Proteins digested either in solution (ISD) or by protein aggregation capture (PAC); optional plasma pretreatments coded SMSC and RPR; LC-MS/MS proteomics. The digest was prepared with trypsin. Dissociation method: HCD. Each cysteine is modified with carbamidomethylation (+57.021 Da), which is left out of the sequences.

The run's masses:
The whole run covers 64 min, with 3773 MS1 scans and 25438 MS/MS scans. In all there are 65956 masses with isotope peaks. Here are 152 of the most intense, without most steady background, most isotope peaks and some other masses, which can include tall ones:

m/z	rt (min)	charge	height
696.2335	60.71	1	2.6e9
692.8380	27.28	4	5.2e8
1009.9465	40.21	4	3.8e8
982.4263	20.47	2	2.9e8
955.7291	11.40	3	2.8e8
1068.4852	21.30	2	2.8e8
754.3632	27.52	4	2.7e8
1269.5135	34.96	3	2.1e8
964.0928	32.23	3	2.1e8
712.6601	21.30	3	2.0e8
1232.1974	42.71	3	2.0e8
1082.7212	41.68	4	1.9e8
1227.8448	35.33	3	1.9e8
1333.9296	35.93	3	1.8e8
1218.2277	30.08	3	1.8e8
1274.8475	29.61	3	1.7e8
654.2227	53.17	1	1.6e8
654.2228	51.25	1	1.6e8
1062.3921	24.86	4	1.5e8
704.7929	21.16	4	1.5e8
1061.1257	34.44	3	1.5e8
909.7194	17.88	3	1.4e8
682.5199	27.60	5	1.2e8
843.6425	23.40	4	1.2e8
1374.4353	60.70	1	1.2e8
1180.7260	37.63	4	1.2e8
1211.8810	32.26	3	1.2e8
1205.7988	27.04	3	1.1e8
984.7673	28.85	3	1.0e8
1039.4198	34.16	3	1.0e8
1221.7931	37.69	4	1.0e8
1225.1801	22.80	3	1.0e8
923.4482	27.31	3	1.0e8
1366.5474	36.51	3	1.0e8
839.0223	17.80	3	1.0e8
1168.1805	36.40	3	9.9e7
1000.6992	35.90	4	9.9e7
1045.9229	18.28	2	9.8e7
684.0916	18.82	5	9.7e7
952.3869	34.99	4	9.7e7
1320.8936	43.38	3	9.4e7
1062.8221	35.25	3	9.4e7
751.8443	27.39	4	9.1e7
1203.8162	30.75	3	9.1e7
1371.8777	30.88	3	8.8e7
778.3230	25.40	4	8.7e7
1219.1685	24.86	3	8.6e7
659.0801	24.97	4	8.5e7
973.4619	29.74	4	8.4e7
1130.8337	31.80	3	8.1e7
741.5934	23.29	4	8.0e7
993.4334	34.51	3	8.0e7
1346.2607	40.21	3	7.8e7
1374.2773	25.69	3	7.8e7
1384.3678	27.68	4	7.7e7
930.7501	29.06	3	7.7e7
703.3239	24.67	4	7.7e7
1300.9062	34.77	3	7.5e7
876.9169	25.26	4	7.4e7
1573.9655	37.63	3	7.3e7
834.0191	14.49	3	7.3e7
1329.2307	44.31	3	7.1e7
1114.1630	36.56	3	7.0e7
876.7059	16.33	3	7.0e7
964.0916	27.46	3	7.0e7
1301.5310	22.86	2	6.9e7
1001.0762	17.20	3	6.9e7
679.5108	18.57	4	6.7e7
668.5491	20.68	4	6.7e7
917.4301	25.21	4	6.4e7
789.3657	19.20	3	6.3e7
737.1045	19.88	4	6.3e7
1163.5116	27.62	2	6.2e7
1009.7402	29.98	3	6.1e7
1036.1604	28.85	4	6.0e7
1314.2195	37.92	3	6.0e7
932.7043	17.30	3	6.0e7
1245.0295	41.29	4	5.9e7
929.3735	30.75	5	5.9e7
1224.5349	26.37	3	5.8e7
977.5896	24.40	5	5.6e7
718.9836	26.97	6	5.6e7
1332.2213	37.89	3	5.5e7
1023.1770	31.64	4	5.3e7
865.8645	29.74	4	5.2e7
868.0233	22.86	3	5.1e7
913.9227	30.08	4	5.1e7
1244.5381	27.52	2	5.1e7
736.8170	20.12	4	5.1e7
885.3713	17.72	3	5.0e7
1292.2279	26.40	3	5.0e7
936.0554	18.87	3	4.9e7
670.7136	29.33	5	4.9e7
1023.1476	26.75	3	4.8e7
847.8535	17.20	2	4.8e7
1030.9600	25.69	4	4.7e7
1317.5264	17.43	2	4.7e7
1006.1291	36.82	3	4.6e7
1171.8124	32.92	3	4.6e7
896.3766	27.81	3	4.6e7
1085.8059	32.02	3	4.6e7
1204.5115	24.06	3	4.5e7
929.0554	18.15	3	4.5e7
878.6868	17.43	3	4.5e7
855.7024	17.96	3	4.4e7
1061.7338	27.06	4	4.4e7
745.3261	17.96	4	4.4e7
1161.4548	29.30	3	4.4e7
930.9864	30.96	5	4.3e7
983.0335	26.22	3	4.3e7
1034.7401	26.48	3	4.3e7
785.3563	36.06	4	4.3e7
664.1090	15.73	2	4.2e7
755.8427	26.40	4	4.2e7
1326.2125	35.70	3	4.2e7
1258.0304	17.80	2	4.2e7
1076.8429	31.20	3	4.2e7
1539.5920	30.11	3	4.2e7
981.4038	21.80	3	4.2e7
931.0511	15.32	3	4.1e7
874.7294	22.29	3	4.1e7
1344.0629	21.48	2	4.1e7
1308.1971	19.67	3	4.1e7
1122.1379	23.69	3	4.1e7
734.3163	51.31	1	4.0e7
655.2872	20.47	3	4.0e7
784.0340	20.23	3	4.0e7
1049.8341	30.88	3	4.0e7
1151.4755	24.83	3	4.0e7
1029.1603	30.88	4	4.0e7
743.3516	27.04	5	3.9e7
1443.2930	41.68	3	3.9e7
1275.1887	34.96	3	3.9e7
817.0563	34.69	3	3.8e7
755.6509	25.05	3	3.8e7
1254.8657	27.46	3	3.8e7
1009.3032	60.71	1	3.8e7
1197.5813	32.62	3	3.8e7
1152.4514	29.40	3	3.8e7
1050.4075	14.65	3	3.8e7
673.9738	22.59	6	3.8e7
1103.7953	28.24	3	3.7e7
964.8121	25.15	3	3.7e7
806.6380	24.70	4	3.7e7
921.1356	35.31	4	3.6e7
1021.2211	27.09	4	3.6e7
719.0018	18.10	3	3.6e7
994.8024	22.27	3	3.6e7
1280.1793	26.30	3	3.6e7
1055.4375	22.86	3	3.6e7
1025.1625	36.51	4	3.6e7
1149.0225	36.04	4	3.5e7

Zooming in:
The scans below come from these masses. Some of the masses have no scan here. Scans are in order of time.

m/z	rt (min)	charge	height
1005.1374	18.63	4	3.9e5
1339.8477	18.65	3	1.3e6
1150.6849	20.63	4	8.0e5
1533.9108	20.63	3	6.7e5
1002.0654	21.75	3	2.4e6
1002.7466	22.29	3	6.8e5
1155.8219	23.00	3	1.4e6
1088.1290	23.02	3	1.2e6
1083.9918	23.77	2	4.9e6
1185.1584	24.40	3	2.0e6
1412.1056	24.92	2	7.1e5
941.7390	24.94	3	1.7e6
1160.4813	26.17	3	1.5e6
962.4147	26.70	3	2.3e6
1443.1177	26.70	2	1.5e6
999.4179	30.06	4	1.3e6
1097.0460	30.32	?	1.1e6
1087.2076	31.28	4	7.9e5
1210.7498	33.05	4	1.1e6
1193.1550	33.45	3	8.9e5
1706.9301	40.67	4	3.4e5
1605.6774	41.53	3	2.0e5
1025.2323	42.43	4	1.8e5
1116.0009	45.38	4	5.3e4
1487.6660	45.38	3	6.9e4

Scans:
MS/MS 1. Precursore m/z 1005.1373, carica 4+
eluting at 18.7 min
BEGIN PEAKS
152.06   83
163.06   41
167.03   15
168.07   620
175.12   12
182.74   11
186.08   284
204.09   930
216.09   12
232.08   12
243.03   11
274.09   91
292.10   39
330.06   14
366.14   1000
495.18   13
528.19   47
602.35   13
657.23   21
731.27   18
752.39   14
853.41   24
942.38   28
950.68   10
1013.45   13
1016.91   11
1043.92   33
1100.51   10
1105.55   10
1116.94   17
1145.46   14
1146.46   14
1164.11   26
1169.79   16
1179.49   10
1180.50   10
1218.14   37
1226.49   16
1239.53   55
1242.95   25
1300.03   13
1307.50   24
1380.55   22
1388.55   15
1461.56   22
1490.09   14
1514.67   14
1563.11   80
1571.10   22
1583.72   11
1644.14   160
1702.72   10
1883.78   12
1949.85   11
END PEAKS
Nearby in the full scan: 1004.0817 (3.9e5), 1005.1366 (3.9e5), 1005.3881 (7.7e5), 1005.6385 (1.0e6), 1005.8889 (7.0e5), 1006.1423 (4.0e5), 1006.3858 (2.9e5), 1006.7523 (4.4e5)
Possible peptides:
  GPNCSEPECPGNCHLR with an N-glycan of about 2134 Da, composition not settled (90%)
Fragment matches: y1 at 175.12 | y7 at 853.41 | y8 at 1013.45 | y10 at 1239.53 | HexNAc-2H2O at 168.07 | HexNAc-H2O at 186.08 | HexNAc at 204.09 | HexHexNAc at 366.14 | Hex2HexNAc at 528.19 | Y0^2 at 942.38 | Y1^2 at 1043.92 | Y1+Fuc^2 at 1116.94 | Y2^2 at 1145.46 | Y3^2 at 1226.49 | Y4^2 at 1307.50 | Y5^2 at 1388.55 | Y0 at 1883.78

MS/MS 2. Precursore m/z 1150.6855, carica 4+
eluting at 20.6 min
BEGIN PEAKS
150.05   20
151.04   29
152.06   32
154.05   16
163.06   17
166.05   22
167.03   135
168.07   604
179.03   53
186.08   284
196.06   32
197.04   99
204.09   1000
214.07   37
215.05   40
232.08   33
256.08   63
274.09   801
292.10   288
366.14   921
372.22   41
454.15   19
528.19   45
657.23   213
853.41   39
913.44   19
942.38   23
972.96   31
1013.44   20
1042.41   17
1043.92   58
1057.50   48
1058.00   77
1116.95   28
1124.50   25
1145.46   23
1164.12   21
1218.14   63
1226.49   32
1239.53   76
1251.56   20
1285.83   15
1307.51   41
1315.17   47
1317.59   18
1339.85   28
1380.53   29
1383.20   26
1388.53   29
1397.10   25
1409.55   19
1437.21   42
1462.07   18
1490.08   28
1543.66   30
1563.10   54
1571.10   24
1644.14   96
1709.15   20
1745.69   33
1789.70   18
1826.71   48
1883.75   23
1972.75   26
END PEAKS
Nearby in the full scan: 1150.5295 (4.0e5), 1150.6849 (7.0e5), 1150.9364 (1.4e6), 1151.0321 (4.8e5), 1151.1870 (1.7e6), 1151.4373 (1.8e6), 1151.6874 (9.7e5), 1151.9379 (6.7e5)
Possible peptides:
  GPN[+2715.9626]CSEPECPGNCHLR (90%)
Fragment matches: y7 at 853.41 | y8 at 1013.44 | y10 at 1239.53 | y15 at 1826.71 | HexNAc-2H2O at 168.07 | HexNAc-H2O at 186.08 | HexNAc at 204.09 | NeuAc-H2O at 274.09 | NeuAc at 292.10 | HexHexNAc at 366.14 | Hex2HexNAc at 528.19 | HexHexNAcNeuAc at 657.23 | Y0^2 at 942.38 | Y1^2 at 1043.92 | Y1+Fuc^2 at 1116.95 | Y2^2 at 1145.46 | Y3^2 at 1226.49 | Y4^2 at 1307.51 | Y5^2 at 1388.53 | Y0 at 1883.75

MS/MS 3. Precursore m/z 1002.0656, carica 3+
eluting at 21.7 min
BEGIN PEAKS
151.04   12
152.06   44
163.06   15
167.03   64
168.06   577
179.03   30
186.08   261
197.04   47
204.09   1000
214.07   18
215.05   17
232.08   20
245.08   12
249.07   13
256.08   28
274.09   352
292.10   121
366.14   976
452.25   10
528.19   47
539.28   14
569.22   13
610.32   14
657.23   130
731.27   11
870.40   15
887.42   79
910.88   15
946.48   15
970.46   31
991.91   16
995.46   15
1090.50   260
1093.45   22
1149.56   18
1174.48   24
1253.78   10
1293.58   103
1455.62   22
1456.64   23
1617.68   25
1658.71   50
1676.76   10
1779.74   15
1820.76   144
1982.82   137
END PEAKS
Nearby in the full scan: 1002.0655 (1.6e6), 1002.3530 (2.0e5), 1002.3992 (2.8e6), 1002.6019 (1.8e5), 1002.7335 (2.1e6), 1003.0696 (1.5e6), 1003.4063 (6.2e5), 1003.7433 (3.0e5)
Possible peptides:
  YN[+2116.7564]ASSFAK (90%)
Fragment matches: y4 at 452.25 | y5 at 539.28 | y6 at 610.32 | HexNAc-2H2O at 168.06 | HexNAc-H2O at 186.08 | HexNAc at 204.09 | NeuAc-H2O at 274.09 | NeuAc at 292.10 | HexHexNAc at 366.14 | Hex2HexNAc at 528.19 | HexHexNAcNeuAc at 657.23 | Y0 at 887.42 | Y1 at 1090.50 | Y2 at 1293.58 | Y3 at 1455.62 | Y4 at 1617.68 | Y5 at 1779.74

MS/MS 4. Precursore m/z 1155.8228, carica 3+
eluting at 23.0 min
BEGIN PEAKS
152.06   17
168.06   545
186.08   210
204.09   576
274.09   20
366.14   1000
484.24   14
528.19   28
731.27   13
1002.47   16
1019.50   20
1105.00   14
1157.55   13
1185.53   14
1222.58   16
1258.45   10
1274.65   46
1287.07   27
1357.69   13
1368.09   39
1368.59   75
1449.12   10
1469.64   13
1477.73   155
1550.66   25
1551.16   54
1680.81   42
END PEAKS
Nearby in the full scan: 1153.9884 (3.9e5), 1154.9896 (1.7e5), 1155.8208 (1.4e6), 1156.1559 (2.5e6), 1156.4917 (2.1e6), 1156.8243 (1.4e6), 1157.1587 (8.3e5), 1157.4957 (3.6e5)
Possible peptides: not identified

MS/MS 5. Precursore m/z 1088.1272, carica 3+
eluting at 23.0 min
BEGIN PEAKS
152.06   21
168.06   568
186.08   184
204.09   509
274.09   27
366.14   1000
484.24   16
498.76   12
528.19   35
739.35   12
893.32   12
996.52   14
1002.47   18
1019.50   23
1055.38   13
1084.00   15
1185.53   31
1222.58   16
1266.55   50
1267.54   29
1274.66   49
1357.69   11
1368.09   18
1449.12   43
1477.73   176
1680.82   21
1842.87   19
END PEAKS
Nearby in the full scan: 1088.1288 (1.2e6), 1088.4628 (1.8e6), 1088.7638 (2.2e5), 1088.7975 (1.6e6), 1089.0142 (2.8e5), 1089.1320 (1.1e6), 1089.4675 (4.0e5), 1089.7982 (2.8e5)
Possible peptides: none found

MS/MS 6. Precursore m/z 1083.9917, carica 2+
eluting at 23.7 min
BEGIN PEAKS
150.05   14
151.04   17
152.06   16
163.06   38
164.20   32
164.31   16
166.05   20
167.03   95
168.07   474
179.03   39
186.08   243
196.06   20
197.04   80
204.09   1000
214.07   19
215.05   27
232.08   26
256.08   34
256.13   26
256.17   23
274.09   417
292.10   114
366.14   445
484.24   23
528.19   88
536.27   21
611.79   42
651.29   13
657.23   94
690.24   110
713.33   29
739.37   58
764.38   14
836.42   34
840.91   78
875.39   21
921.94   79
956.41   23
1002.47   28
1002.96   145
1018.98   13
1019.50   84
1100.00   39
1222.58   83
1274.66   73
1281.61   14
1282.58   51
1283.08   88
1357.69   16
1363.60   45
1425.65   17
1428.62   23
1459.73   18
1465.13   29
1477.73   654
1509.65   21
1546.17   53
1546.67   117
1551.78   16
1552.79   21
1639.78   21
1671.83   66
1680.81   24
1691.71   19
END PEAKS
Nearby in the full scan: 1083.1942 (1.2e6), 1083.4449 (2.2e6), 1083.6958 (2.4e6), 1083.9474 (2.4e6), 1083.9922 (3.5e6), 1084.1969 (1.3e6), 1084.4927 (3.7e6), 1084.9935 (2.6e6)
Possible peptides:
  AAIPSALDTNSSK, glycosylated (about 892 Da of glycan, composition uncertain) (90%)
Fragment matches: y5 at 536.27 | y6 at 651.29 | y7 at 764.38 | y10 at 1019.50 | b3 at 256.17 | y10-NH3 at 1002.47 | HexNAc-2H2O at 168.07 | HexNAc-H2O at 186.08 | HexNAc at 204.09 | HexHexNAc at 366.14 | Hex2HexNAc at 528.19 | Y1^2 at 739.37 | Y2^2 at 840.91 | Y3^2 at 921.94 | Y4^2 at 1002.96 | Y0 at 1274.66 | Y1 at 1477.73 | Y2 at 1680.81 | internal PSA at 256.13 | internal PSALD at 484.24

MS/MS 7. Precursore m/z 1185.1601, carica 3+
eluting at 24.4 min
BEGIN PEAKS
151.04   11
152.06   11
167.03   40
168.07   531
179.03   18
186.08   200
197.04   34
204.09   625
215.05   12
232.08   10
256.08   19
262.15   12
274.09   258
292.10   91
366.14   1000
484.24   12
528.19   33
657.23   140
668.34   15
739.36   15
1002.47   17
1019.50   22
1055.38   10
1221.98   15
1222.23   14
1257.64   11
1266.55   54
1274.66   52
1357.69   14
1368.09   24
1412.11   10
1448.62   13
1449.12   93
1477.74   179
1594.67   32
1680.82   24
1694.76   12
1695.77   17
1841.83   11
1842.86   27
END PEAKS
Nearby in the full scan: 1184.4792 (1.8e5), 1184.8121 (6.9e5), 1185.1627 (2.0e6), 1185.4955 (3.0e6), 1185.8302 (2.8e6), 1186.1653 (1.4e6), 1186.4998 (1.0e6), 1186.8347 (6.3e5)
Possible peptides: none found

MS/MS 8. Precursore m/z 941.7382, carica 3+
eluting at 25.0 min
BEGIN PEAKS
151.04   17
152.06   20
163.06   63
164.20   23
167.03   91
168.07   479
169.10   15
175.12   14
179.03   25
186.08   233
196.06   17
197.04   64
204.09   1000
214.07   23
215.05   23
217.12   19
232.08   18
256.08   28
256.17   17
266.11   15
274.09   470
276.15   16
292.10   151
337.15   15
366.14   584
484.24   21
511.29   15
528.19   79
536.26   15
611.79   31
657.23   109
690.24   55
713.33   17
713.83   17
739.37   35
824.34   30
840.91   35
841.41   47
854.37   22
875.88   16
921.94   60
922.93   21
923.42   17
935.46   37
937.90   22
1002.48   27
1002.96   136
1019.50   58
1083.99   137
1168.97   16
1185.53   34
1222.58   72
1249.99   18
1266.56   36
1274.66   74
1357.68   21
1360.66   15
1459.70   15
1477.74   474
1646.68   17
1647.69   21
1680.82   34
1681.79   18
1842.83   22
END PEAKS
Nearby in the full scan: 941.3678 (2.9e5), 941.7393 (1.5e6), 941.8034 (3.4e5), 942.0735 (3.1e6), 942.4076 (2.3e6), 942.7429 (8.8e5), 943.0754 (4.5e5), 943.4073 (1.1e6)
Possible peptides:
  AAIPSALDTN[+1548.5448]SSK (90%)
Fragment matches: y5 at 536.26 | y10 at 1019.50 | b3 at 256.17 | b6 at 511.29 | y2-NH3 at 217.12 | y10-NH3 at 1002.48 | HexNAc-2H2O at 168.07 | HexNAc-H2O at 186.08 | HexNAc at 204.09 | NeuAc-H2O at 274.09 | NeuAc at 292.10 | HexHexNAc at 366.14 | Hex2HexNAc at 528.19 | HexHexNAcNeuAc at 657.23 | Y1^2 at 739.37 | Y2^2 at 840.91 | Y3^2 at 921.94 | Y4^2 at 1002.96 | Y5^2 at 1083.99 | Y0 at 1274.66 | Y1 at 1477.74 | Y2 at 1680.82 | Y3 at 1842.83 | internal PSALD at 484.24 | Y2^2 iso1 at 841.41

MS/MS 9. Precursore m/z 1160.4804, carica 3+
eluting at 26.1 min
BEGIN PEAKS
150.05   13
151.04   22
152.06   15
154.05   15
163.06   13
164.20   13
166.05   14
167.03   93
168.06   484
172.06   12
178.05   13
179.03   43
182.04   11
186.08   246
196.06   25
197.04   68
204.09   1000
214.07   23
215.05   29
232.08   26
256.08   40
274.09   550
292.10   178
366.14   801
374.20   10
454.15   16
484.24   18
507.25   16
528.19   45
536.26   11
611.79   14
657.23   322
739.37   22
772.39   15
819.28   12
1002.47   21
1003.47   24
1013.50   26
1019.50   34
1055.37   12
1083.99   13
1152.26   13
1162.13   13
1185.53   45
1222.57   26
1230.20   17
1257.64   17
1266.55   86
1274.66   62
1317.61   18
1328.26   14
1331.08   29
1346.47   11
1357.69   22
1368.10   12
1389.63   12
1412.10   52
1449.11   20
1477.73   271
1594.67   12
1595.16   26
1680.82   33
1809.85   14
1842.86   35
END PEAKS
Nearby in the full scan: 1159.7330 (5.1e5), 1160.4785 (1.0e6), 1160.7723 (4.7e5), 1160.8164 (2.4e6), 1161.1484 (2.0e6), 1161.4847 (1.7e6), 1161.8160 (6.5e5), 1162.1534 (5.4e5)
Possible peptides: no confident match

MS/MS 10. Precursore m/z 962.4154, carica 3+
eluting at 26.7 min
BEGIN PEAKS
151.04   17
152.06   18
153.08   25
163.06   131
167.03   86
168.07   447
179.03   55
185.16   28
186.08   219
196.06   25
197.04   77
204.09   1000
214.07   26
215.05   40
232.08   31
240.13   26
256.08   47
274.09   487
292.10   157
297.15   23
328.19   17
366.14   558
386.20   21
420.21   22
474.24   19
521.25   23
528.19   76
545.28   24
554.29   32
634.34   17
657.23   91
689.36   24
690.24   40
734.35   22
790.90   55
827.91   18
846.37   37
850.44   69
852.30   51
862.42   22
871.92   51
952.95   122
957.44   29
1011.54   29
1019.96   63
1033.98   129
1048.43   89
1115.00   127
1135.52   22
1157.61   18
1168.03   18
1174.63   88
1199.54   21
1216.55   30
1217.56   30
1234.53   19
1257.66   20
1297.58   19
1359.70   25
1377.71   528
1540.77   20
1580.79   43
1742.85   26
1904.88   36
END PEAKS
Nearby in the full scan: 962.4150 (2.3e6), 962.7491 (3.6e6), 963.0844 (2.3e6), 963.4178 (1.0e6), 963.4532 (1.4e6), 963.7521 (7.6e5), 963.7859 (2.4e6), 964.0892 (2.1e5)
Possible peptides:
  IVDVN[+1710.5977]LTSEGK (90%)
Fragment matches: y4 at 420.21 | y5 at 521.25 | y6 at 634.34 | b3 at 328.19 | a2 at 185.16 | HexNAc-2H2O at 168.07 | HexNAc-H2O at 186.08 | HexNAc at 204.09 | NeuAc-H2O at 274.09 | NeuAc at 292.10 | HexHexNAc at 366.14 | Hex2HexNAc at 528.19 | HexHexNAcNeuAc at 657.23 | Y1^2 at 689.36 | Y2^2 at 790.90 | Y3^2 at 871.92 | Y4^2 at 952.95 | Y5^2 at 1033.98 | Y0 at 1174.63 | Y1 at 1377.71 | Y2 at 1580.79 | Y3 at 1742.85 | Y4 at 1904.88

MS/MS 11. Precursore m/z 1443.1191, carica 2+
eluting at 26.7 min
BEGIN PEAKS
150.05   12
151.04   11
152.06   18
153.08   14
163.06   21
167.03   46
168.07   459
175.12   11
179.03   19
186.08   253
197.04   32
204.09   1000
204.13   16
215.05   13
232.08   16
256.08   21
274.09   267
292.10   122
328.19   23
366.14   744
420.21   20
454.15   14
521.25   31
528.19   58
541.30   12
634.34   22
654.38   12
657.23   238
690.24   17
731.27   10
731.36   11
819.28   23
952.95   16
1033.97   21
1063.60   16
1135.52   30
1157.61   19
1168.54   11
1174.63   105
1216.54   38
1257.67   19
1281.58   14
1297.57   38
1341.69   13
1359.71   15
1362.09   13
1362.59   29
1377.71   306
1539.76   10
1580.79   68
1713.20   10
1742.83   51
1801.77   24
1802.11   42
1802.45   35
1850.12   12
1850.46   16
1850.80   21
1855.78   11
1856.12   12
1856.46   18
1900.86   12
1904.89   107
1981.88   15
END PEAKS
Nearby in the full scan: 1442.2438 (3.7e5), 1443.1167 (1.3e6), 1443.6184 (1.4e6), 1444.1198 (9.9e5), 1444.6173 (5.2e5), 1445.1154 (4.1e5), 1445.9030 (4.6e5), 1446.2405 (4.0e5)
Possible peptides:
  IVDVN[+1710.5977]LTSEGK (90%)
Fragment matches: y2 at 204.13 | y4 at 420.21 | y5 at 521.25 | y6 at 634.34 | b3 at 328.19 | b5 at 541.30 | b6 at 654.38 | y7-NH3 at 731.36 | HexNAc-2H2O at 168.07 | HexNAc-H2O at 186.08 | HexNAc at 204.09 | NeuAc-H2O at 274.09 | NeuAc at 292.10 | HexHexNAc at 366.14 | Hex2HexNAc at 528.19 | HexHexNAcNeuAc at 657.23 | Y4^2 at 952.95 | Y5^2 at 1033.97 | Y0 at 1174.63 | Y1 at 1377.71 | Y2 at 1580.79 | Y3 at 1742.83 | Y4 at 1904.89

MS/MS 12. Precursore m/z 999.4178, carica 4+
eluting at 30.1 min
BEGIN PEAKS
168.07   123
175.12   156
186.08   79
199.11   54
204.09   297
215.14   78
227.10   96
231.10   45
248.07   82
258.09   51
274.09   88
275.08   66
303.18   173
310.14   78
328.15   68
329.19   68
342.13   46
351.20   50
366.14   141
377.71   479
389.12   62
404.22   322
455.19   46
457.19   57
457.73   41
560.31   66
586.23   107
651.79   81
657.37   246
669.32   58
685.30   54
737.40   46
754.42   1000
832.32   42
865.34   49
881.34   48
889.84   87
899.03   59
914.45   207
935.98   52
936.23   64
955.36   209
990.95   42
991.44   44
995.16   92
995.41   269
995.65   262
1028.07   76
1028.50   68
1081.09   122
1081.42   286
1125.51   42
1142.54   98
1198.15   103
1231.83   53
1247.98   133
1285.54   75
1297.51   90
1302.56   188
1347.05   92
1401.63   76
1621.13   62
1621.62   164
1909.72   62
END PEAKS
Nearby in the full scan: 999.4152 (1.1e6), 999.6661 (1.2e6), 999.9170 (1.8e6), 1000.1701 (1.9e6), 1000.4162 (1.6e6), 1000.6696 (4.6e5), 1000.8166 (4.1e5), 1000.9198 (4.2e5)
Possible peptides:
  SCKPCPCHNGFSCSVMPETEEVVCNNCPPGVTGAR (90%)
Fragment matches: y1 at 175.12 | y3 at 303.18 | y4 at 404.22 | y6 at 560.31 | y7 at 657.37 | y7^2 at 329.19 | y8 at 754.42 | y8^2 at 377.71 | y9 at 914.45 | y9^2 at 457.73 | y10 at 1028.50 | y11 at 1142.54 | y12 at 1302.56 | y12^2 at 651.79 | y13 at 1401.63 | b2 at 248.07 | b15^2 at 889.84 | b16 at 1909.72 | b16^2 at 955.36 | b21^2 at 1247.98 | b21^3 at 832.32 | b22^2 at 1297.51 | b22^3 at 865.34 | b23^2 at 1347.05 | b27^2 at 1621.13 | b27^3 at 1081.09 | y8-NH3 at 737.40 | y11-NH3 at 1125.51 | y12-NH3 at 1285.54 | b15-NH3^2 at 881.34 | precursor-NH3^4 at 995.16 | internal PE-CO at 199.11 | internal PE at 227.10 | internal ET at 231.10 | internal PC at 258.09 | internal CN at 275.08 | internal PET-H2O at 310.14 | internal PET at 328.15 | internal PPGV at 351.20 | internal CNN at 389.12 | internal PETE at 457.19 | internal PETEE at 586.23 | internal PETEEV at 685.30 | precursor-NH3^4 iso1 at 995.41 | precursor-NH3^4 iso2 at 995.65 | b27^3 iso1 at 1081.42 | b27^2 iso1 at 1621.62

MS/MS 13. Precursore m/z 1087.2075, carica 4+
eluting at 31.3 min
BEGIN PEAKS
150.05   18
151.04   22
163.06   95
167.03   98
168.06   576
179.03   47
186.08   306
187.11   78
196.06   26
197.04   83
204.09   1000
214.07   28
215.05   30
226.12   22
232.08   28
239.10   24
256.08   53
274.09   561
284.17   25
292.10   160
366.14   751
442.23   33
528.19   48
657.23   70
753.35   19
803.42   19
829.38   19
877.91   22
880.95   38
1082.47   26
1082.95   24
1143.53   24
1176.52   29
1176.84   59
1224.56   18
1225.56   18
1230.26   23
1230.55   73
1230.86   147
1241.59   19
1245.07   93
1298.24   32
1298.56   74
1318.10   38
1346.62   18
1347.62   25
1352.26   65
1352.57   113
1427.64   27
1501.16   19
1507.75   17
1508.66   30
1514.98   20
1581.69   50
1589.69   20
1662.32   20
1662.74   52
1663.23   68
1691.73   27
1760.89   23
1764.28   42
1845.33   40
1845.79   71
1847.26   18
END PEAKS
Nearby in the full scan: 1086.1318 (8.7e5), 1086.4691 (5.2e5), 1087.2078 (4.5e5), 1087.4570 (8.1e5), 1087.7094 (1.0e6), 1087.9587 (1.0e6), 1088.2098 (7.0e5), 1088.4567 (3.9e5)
Possible peptides: no reliable match

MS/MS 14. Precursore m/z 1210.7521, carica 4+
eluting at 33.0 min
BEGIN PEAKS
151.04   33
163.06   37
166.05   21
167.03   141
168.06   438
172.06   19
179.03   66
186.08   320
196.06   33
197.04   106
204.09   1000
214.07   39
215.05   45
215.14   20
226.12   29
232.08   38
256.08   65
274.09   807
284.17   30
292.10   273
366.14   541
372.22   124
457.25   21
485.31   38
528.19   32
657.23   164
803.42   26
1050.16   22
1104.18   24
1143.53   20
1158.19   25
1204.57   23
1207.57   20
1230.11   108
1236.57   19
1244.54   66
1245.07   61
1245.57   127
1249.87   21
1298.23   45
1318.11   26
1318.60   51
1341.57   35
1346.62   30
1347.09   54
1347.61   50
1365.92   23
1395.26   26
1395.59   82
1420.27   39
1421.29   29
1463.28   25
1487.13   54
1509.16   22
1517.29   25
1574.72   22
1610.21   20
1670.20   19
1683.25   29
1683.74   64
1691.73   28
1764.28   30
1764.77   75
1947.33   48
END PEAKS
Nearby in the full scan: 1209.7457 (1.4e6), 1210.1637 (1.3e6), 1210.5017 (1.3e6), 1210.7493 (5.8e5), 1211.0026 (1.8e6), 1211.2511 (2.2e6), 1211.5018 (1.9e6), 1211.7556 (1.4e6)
Possible peptides: unassigned

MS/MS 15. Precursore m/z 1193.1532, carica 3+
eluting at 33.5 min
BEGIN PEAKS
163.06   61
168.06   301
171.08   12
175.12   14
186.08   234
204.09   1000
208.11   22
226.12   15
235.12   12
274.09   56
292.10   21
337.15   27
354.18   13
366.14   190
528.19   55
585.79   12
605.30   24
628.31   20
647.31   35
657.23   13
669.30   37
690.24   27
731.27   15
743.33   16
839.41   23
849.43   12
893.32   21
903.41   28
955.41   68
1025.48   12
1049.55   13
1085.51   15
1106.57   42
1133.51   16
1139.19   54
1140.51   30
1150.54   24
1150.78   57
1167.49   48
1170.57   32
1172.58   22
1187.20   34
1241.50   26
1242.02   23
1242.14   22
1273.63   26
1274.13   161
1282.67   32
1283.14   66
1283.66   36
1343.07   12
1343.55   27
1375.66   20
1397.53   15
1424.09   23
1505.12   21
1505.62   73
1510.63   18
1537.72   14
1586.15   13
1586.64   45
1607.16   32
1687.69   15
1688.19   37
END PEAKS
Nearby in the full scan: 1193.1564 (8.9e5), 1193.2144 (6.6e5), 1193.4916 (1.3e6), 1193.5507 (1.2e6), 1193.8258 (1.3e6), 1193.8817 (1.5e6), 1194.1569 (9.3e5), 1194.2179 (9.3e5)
Possible peptides:
  NATYGYVLDDPDPDDGFNYK with an N-glycan of about 1298 Da, composition not settled (90%)
Fragment matches: y5 at 628.31 | y6 at 743.33 | y8 at 955.41 | y10 at 1167.49 | y12 at 1397.53 | y13 at 1510.63 | HexNAc-2H2O at 168.06 | HexNAc-H2O at 186.08 | HexNAc at 204.09 | HexHexNAc at 366.14 | Hex2HexNAc at 528.19 | Y2^2 at 1343.07 | Y3^2 at 1424.09 | Y4^2 at 1505.12 | Y5^2 at 1586.15 | Y4^2 iso1 at 1505.62 | Y5^2 iso1 at 1586.64

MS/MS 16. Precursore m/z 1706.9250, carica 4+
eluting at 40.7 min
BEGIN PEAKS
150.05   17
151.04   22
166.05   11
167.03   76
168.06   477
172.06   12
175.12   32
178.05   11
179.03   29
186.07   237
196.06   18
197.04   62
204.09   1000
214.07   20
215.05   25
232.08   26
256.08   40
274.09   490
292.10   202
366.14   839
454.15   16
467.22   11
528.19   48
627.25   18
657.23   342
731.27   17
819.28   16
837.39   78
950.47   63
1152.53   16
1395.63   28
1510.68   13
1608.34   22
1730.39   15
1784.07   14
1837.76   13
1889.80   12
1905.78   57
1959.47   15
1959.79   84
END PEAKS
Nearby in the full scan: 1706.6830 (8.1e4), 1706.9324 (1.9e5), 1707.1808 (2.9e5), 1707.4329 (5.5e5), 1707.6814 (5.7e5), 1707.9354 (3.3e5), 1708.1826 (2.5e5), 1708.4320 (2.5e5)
Possible peptides: none found

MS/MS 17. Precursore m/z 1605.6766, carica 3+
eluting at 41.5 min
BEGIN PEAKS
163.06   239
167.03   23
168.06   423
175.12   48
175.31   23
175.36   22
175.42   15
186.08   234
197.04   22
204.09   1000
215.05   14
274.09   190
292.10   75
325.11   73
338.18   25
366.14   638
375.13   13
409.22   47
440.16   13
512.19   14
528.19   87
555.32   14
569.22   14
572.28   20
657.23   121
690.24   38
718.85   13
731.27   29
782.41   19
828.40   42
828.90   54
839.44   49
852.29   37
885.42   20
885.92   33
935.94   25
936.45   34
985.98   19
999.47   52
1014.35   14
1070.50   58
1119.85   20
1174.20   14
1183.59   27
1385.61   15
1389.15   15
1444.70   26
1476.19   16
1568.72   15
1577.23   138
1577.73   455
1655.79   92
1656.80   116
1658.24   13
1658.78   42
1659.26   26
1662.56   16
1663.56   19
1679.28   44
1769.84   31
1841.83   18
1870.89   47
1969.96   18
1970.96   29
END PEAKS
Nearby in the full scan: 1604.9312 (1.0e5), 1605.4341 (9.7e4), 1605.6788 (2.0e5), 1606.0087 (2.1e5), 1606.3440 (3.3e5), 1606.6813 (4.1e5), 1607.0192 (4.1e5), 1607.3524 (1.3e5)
Possible peptides: no confident match

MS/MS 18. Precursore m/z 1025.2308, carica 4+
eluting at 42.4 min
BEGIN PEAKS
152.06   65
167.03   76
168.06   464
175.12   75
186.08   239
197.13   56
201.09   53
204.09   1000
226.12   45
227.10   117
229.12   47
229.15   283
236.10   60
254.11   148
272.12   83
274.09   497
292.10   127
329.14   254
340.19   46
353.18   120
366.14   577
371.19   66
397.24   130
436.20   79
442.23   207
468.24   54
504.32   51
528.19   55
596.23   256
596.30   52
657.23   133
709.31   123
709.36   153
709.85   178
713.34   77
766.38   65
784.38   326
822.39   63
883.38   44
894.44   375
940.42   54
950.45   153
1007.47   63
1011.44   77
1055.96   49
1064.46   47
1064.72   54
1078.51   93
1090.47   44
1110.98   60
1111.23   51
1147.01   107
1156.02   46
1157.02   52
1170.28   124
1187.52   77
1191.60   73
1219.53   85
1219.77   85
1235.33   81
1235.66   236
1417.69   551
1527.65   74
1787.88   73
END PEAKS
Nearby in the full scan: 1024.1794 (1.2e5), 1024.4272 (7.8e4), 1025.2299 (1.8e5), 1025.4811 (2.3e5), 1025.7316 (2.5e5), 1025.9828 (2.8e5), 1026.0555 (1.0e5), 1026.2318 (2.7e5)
Possible peptides:
  AEQLPSSAPQGSQQEQGEEESLPSSVPELQQLLCCTR (90%)
Fragment matches: y1 at 175.12 | y3 at 436.20 | y4 at 596.23 | y5 at 709.31 | y6 at 822.39 | y7 at 950.45 | y8 at 1078.51 | y9 at 1191.60 | y9^2 at 596.30 | y11 at 1417.69 | y15 at 1787.88 | y15^2 at 894.44 | y36^4 at 1007.47 | b2 at 201.09 | b3 at 329.14 | b4 at 442.23 | b7 at 713.34 | b8 at 784.38 | b8-H2O at 766.38 | internal PSS-H2O at 254.11 | internal PSS at 272.12 | internal PEL at 340.19 | internal EQL-H2O at 353.18 | internal EQL at 371.19 | internal EQLP at 468.24

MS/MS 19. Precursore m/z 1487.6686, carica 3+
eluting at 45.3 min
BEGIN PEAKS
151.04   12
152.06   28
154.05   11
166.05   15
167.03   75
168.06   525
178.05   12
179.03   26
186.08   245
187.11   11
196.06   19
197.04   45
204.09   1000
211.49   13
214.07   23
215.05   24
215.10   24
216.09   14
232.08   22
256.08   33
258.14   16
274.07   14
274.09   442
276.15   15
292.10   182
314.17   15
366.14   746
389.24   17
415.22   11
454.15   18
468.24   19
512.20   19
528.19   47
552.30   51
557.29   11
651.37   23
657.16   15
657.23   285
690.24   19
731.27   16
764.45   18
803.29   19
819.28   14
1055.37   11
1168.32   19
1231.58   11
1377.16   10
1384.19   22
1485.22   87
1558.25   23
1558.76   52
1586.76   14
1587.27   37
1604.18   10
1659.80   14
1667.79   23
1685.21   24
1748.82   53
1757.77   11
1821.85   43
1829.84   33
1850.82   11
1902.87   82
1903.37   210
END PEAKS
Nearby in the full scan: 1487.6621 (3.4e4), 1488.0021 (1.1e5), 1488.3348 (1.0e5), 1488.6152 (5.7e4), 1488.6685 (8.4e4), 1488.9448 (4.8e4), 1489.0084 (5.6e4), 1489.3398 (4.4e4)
Possible peptides:
  DVVTAAGDMLKDN[+1694.6027]ATEEEILVYLEK (90%)
Fragment matches: y2 at 276.15 | y3 at 389.24 | y4 at 552.30 | y5 at 651.37 | y6 at 764.45 | b2 at 215.10 | b3 at 314.17 | b4 at 415.22 | b6 at 557.29 | y2-H2O at 258.14 | b5-H2O at 468.24 | a2 at 187.11 | HexNAc-2H2O at 168.06 | HexNAc-H2O at 186.08 | HexNAc at 204.09 | NeuAc-H2O at 274.09 | NeuAc at 292.10 | HexHexNAc at 366.14 | HexHexNAcFuc at 512.20 | Hex2HexNAc at 528.19 | HexHexNAcNeuAc at 657.23 | Y1^2 at 1485.22 | Y1+Fuc^2 at 1558.25 | Y2^2 at 1586.76 | Y2+Fuc^2 at 1659.80 | Y3^2 at 1667.79 | Y4^2 at 1748.82 | Y5^2 at 1829.84 | Y1+Fuc^2 iso1 at 1558.76 | Y2^2 iso1 at 1587.27

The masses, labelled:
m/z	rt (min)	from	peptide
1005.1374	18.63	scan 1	GPNCSEPECPGNCHLR, glycosylated (about 2134 Da of glycan, composition uncertain)
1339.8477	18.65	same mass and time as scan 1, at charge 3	GPNCSEPECPGNCHLR plus an N-glycan near 2134 Da; its composition is open
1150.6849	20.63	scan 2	GPN[+2715.9626]CSEPECPGNCHLR
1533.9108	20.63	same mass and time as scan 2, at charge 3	GPN[+2715.9626]CSEPECPGNCHLR
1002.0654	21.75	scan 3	YN[+2116.7564]ASSFAK
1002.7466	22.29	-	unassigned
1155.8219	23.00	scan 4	unassigned
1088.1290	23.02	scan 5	unassigned
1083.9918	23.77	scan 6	AAIPSALDTNSSK carrying about 892 Da of N-glycan of unsettled composition
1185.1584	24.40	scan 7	unassigned
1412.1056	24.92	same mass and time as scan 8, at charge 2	AAIPSALDTN[+1548.5448]SSK
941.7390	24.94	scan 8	AAIPSALDTN[+1548.5448]SSK
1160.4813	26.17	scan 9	unassigned
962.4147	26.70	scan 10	IVDVN[+1710.5977]LTSEGK
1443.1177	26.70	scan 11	IVDVN[+1710.5977]LTSEGK
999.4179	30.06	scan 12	SCKPCPCHNGFSCSVMPETEEVVCNNCPPGVTGAR
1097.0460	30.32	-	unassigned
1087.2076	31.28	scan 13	unassigned
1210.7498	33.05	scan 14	unassigned
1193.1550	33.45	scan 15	NATYGYVLDDPDPDDGFNYK with an N-glycan of about 1298 Da, composition not settled
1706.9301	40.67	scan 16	unassigned
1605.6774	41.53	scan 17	unassigned
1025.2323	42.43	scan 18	AEQLPSSAPQGSQQEQGEEESLPSSVPELQQLLCCTR
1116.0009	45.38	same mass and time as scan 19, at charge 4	DVVTAAGDMLKDN[+1694.6027]ATEEEILVYLEK
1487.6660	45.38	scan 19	DVVTAAGDMLKDN[+1694.6027]ATEEEILVYLEK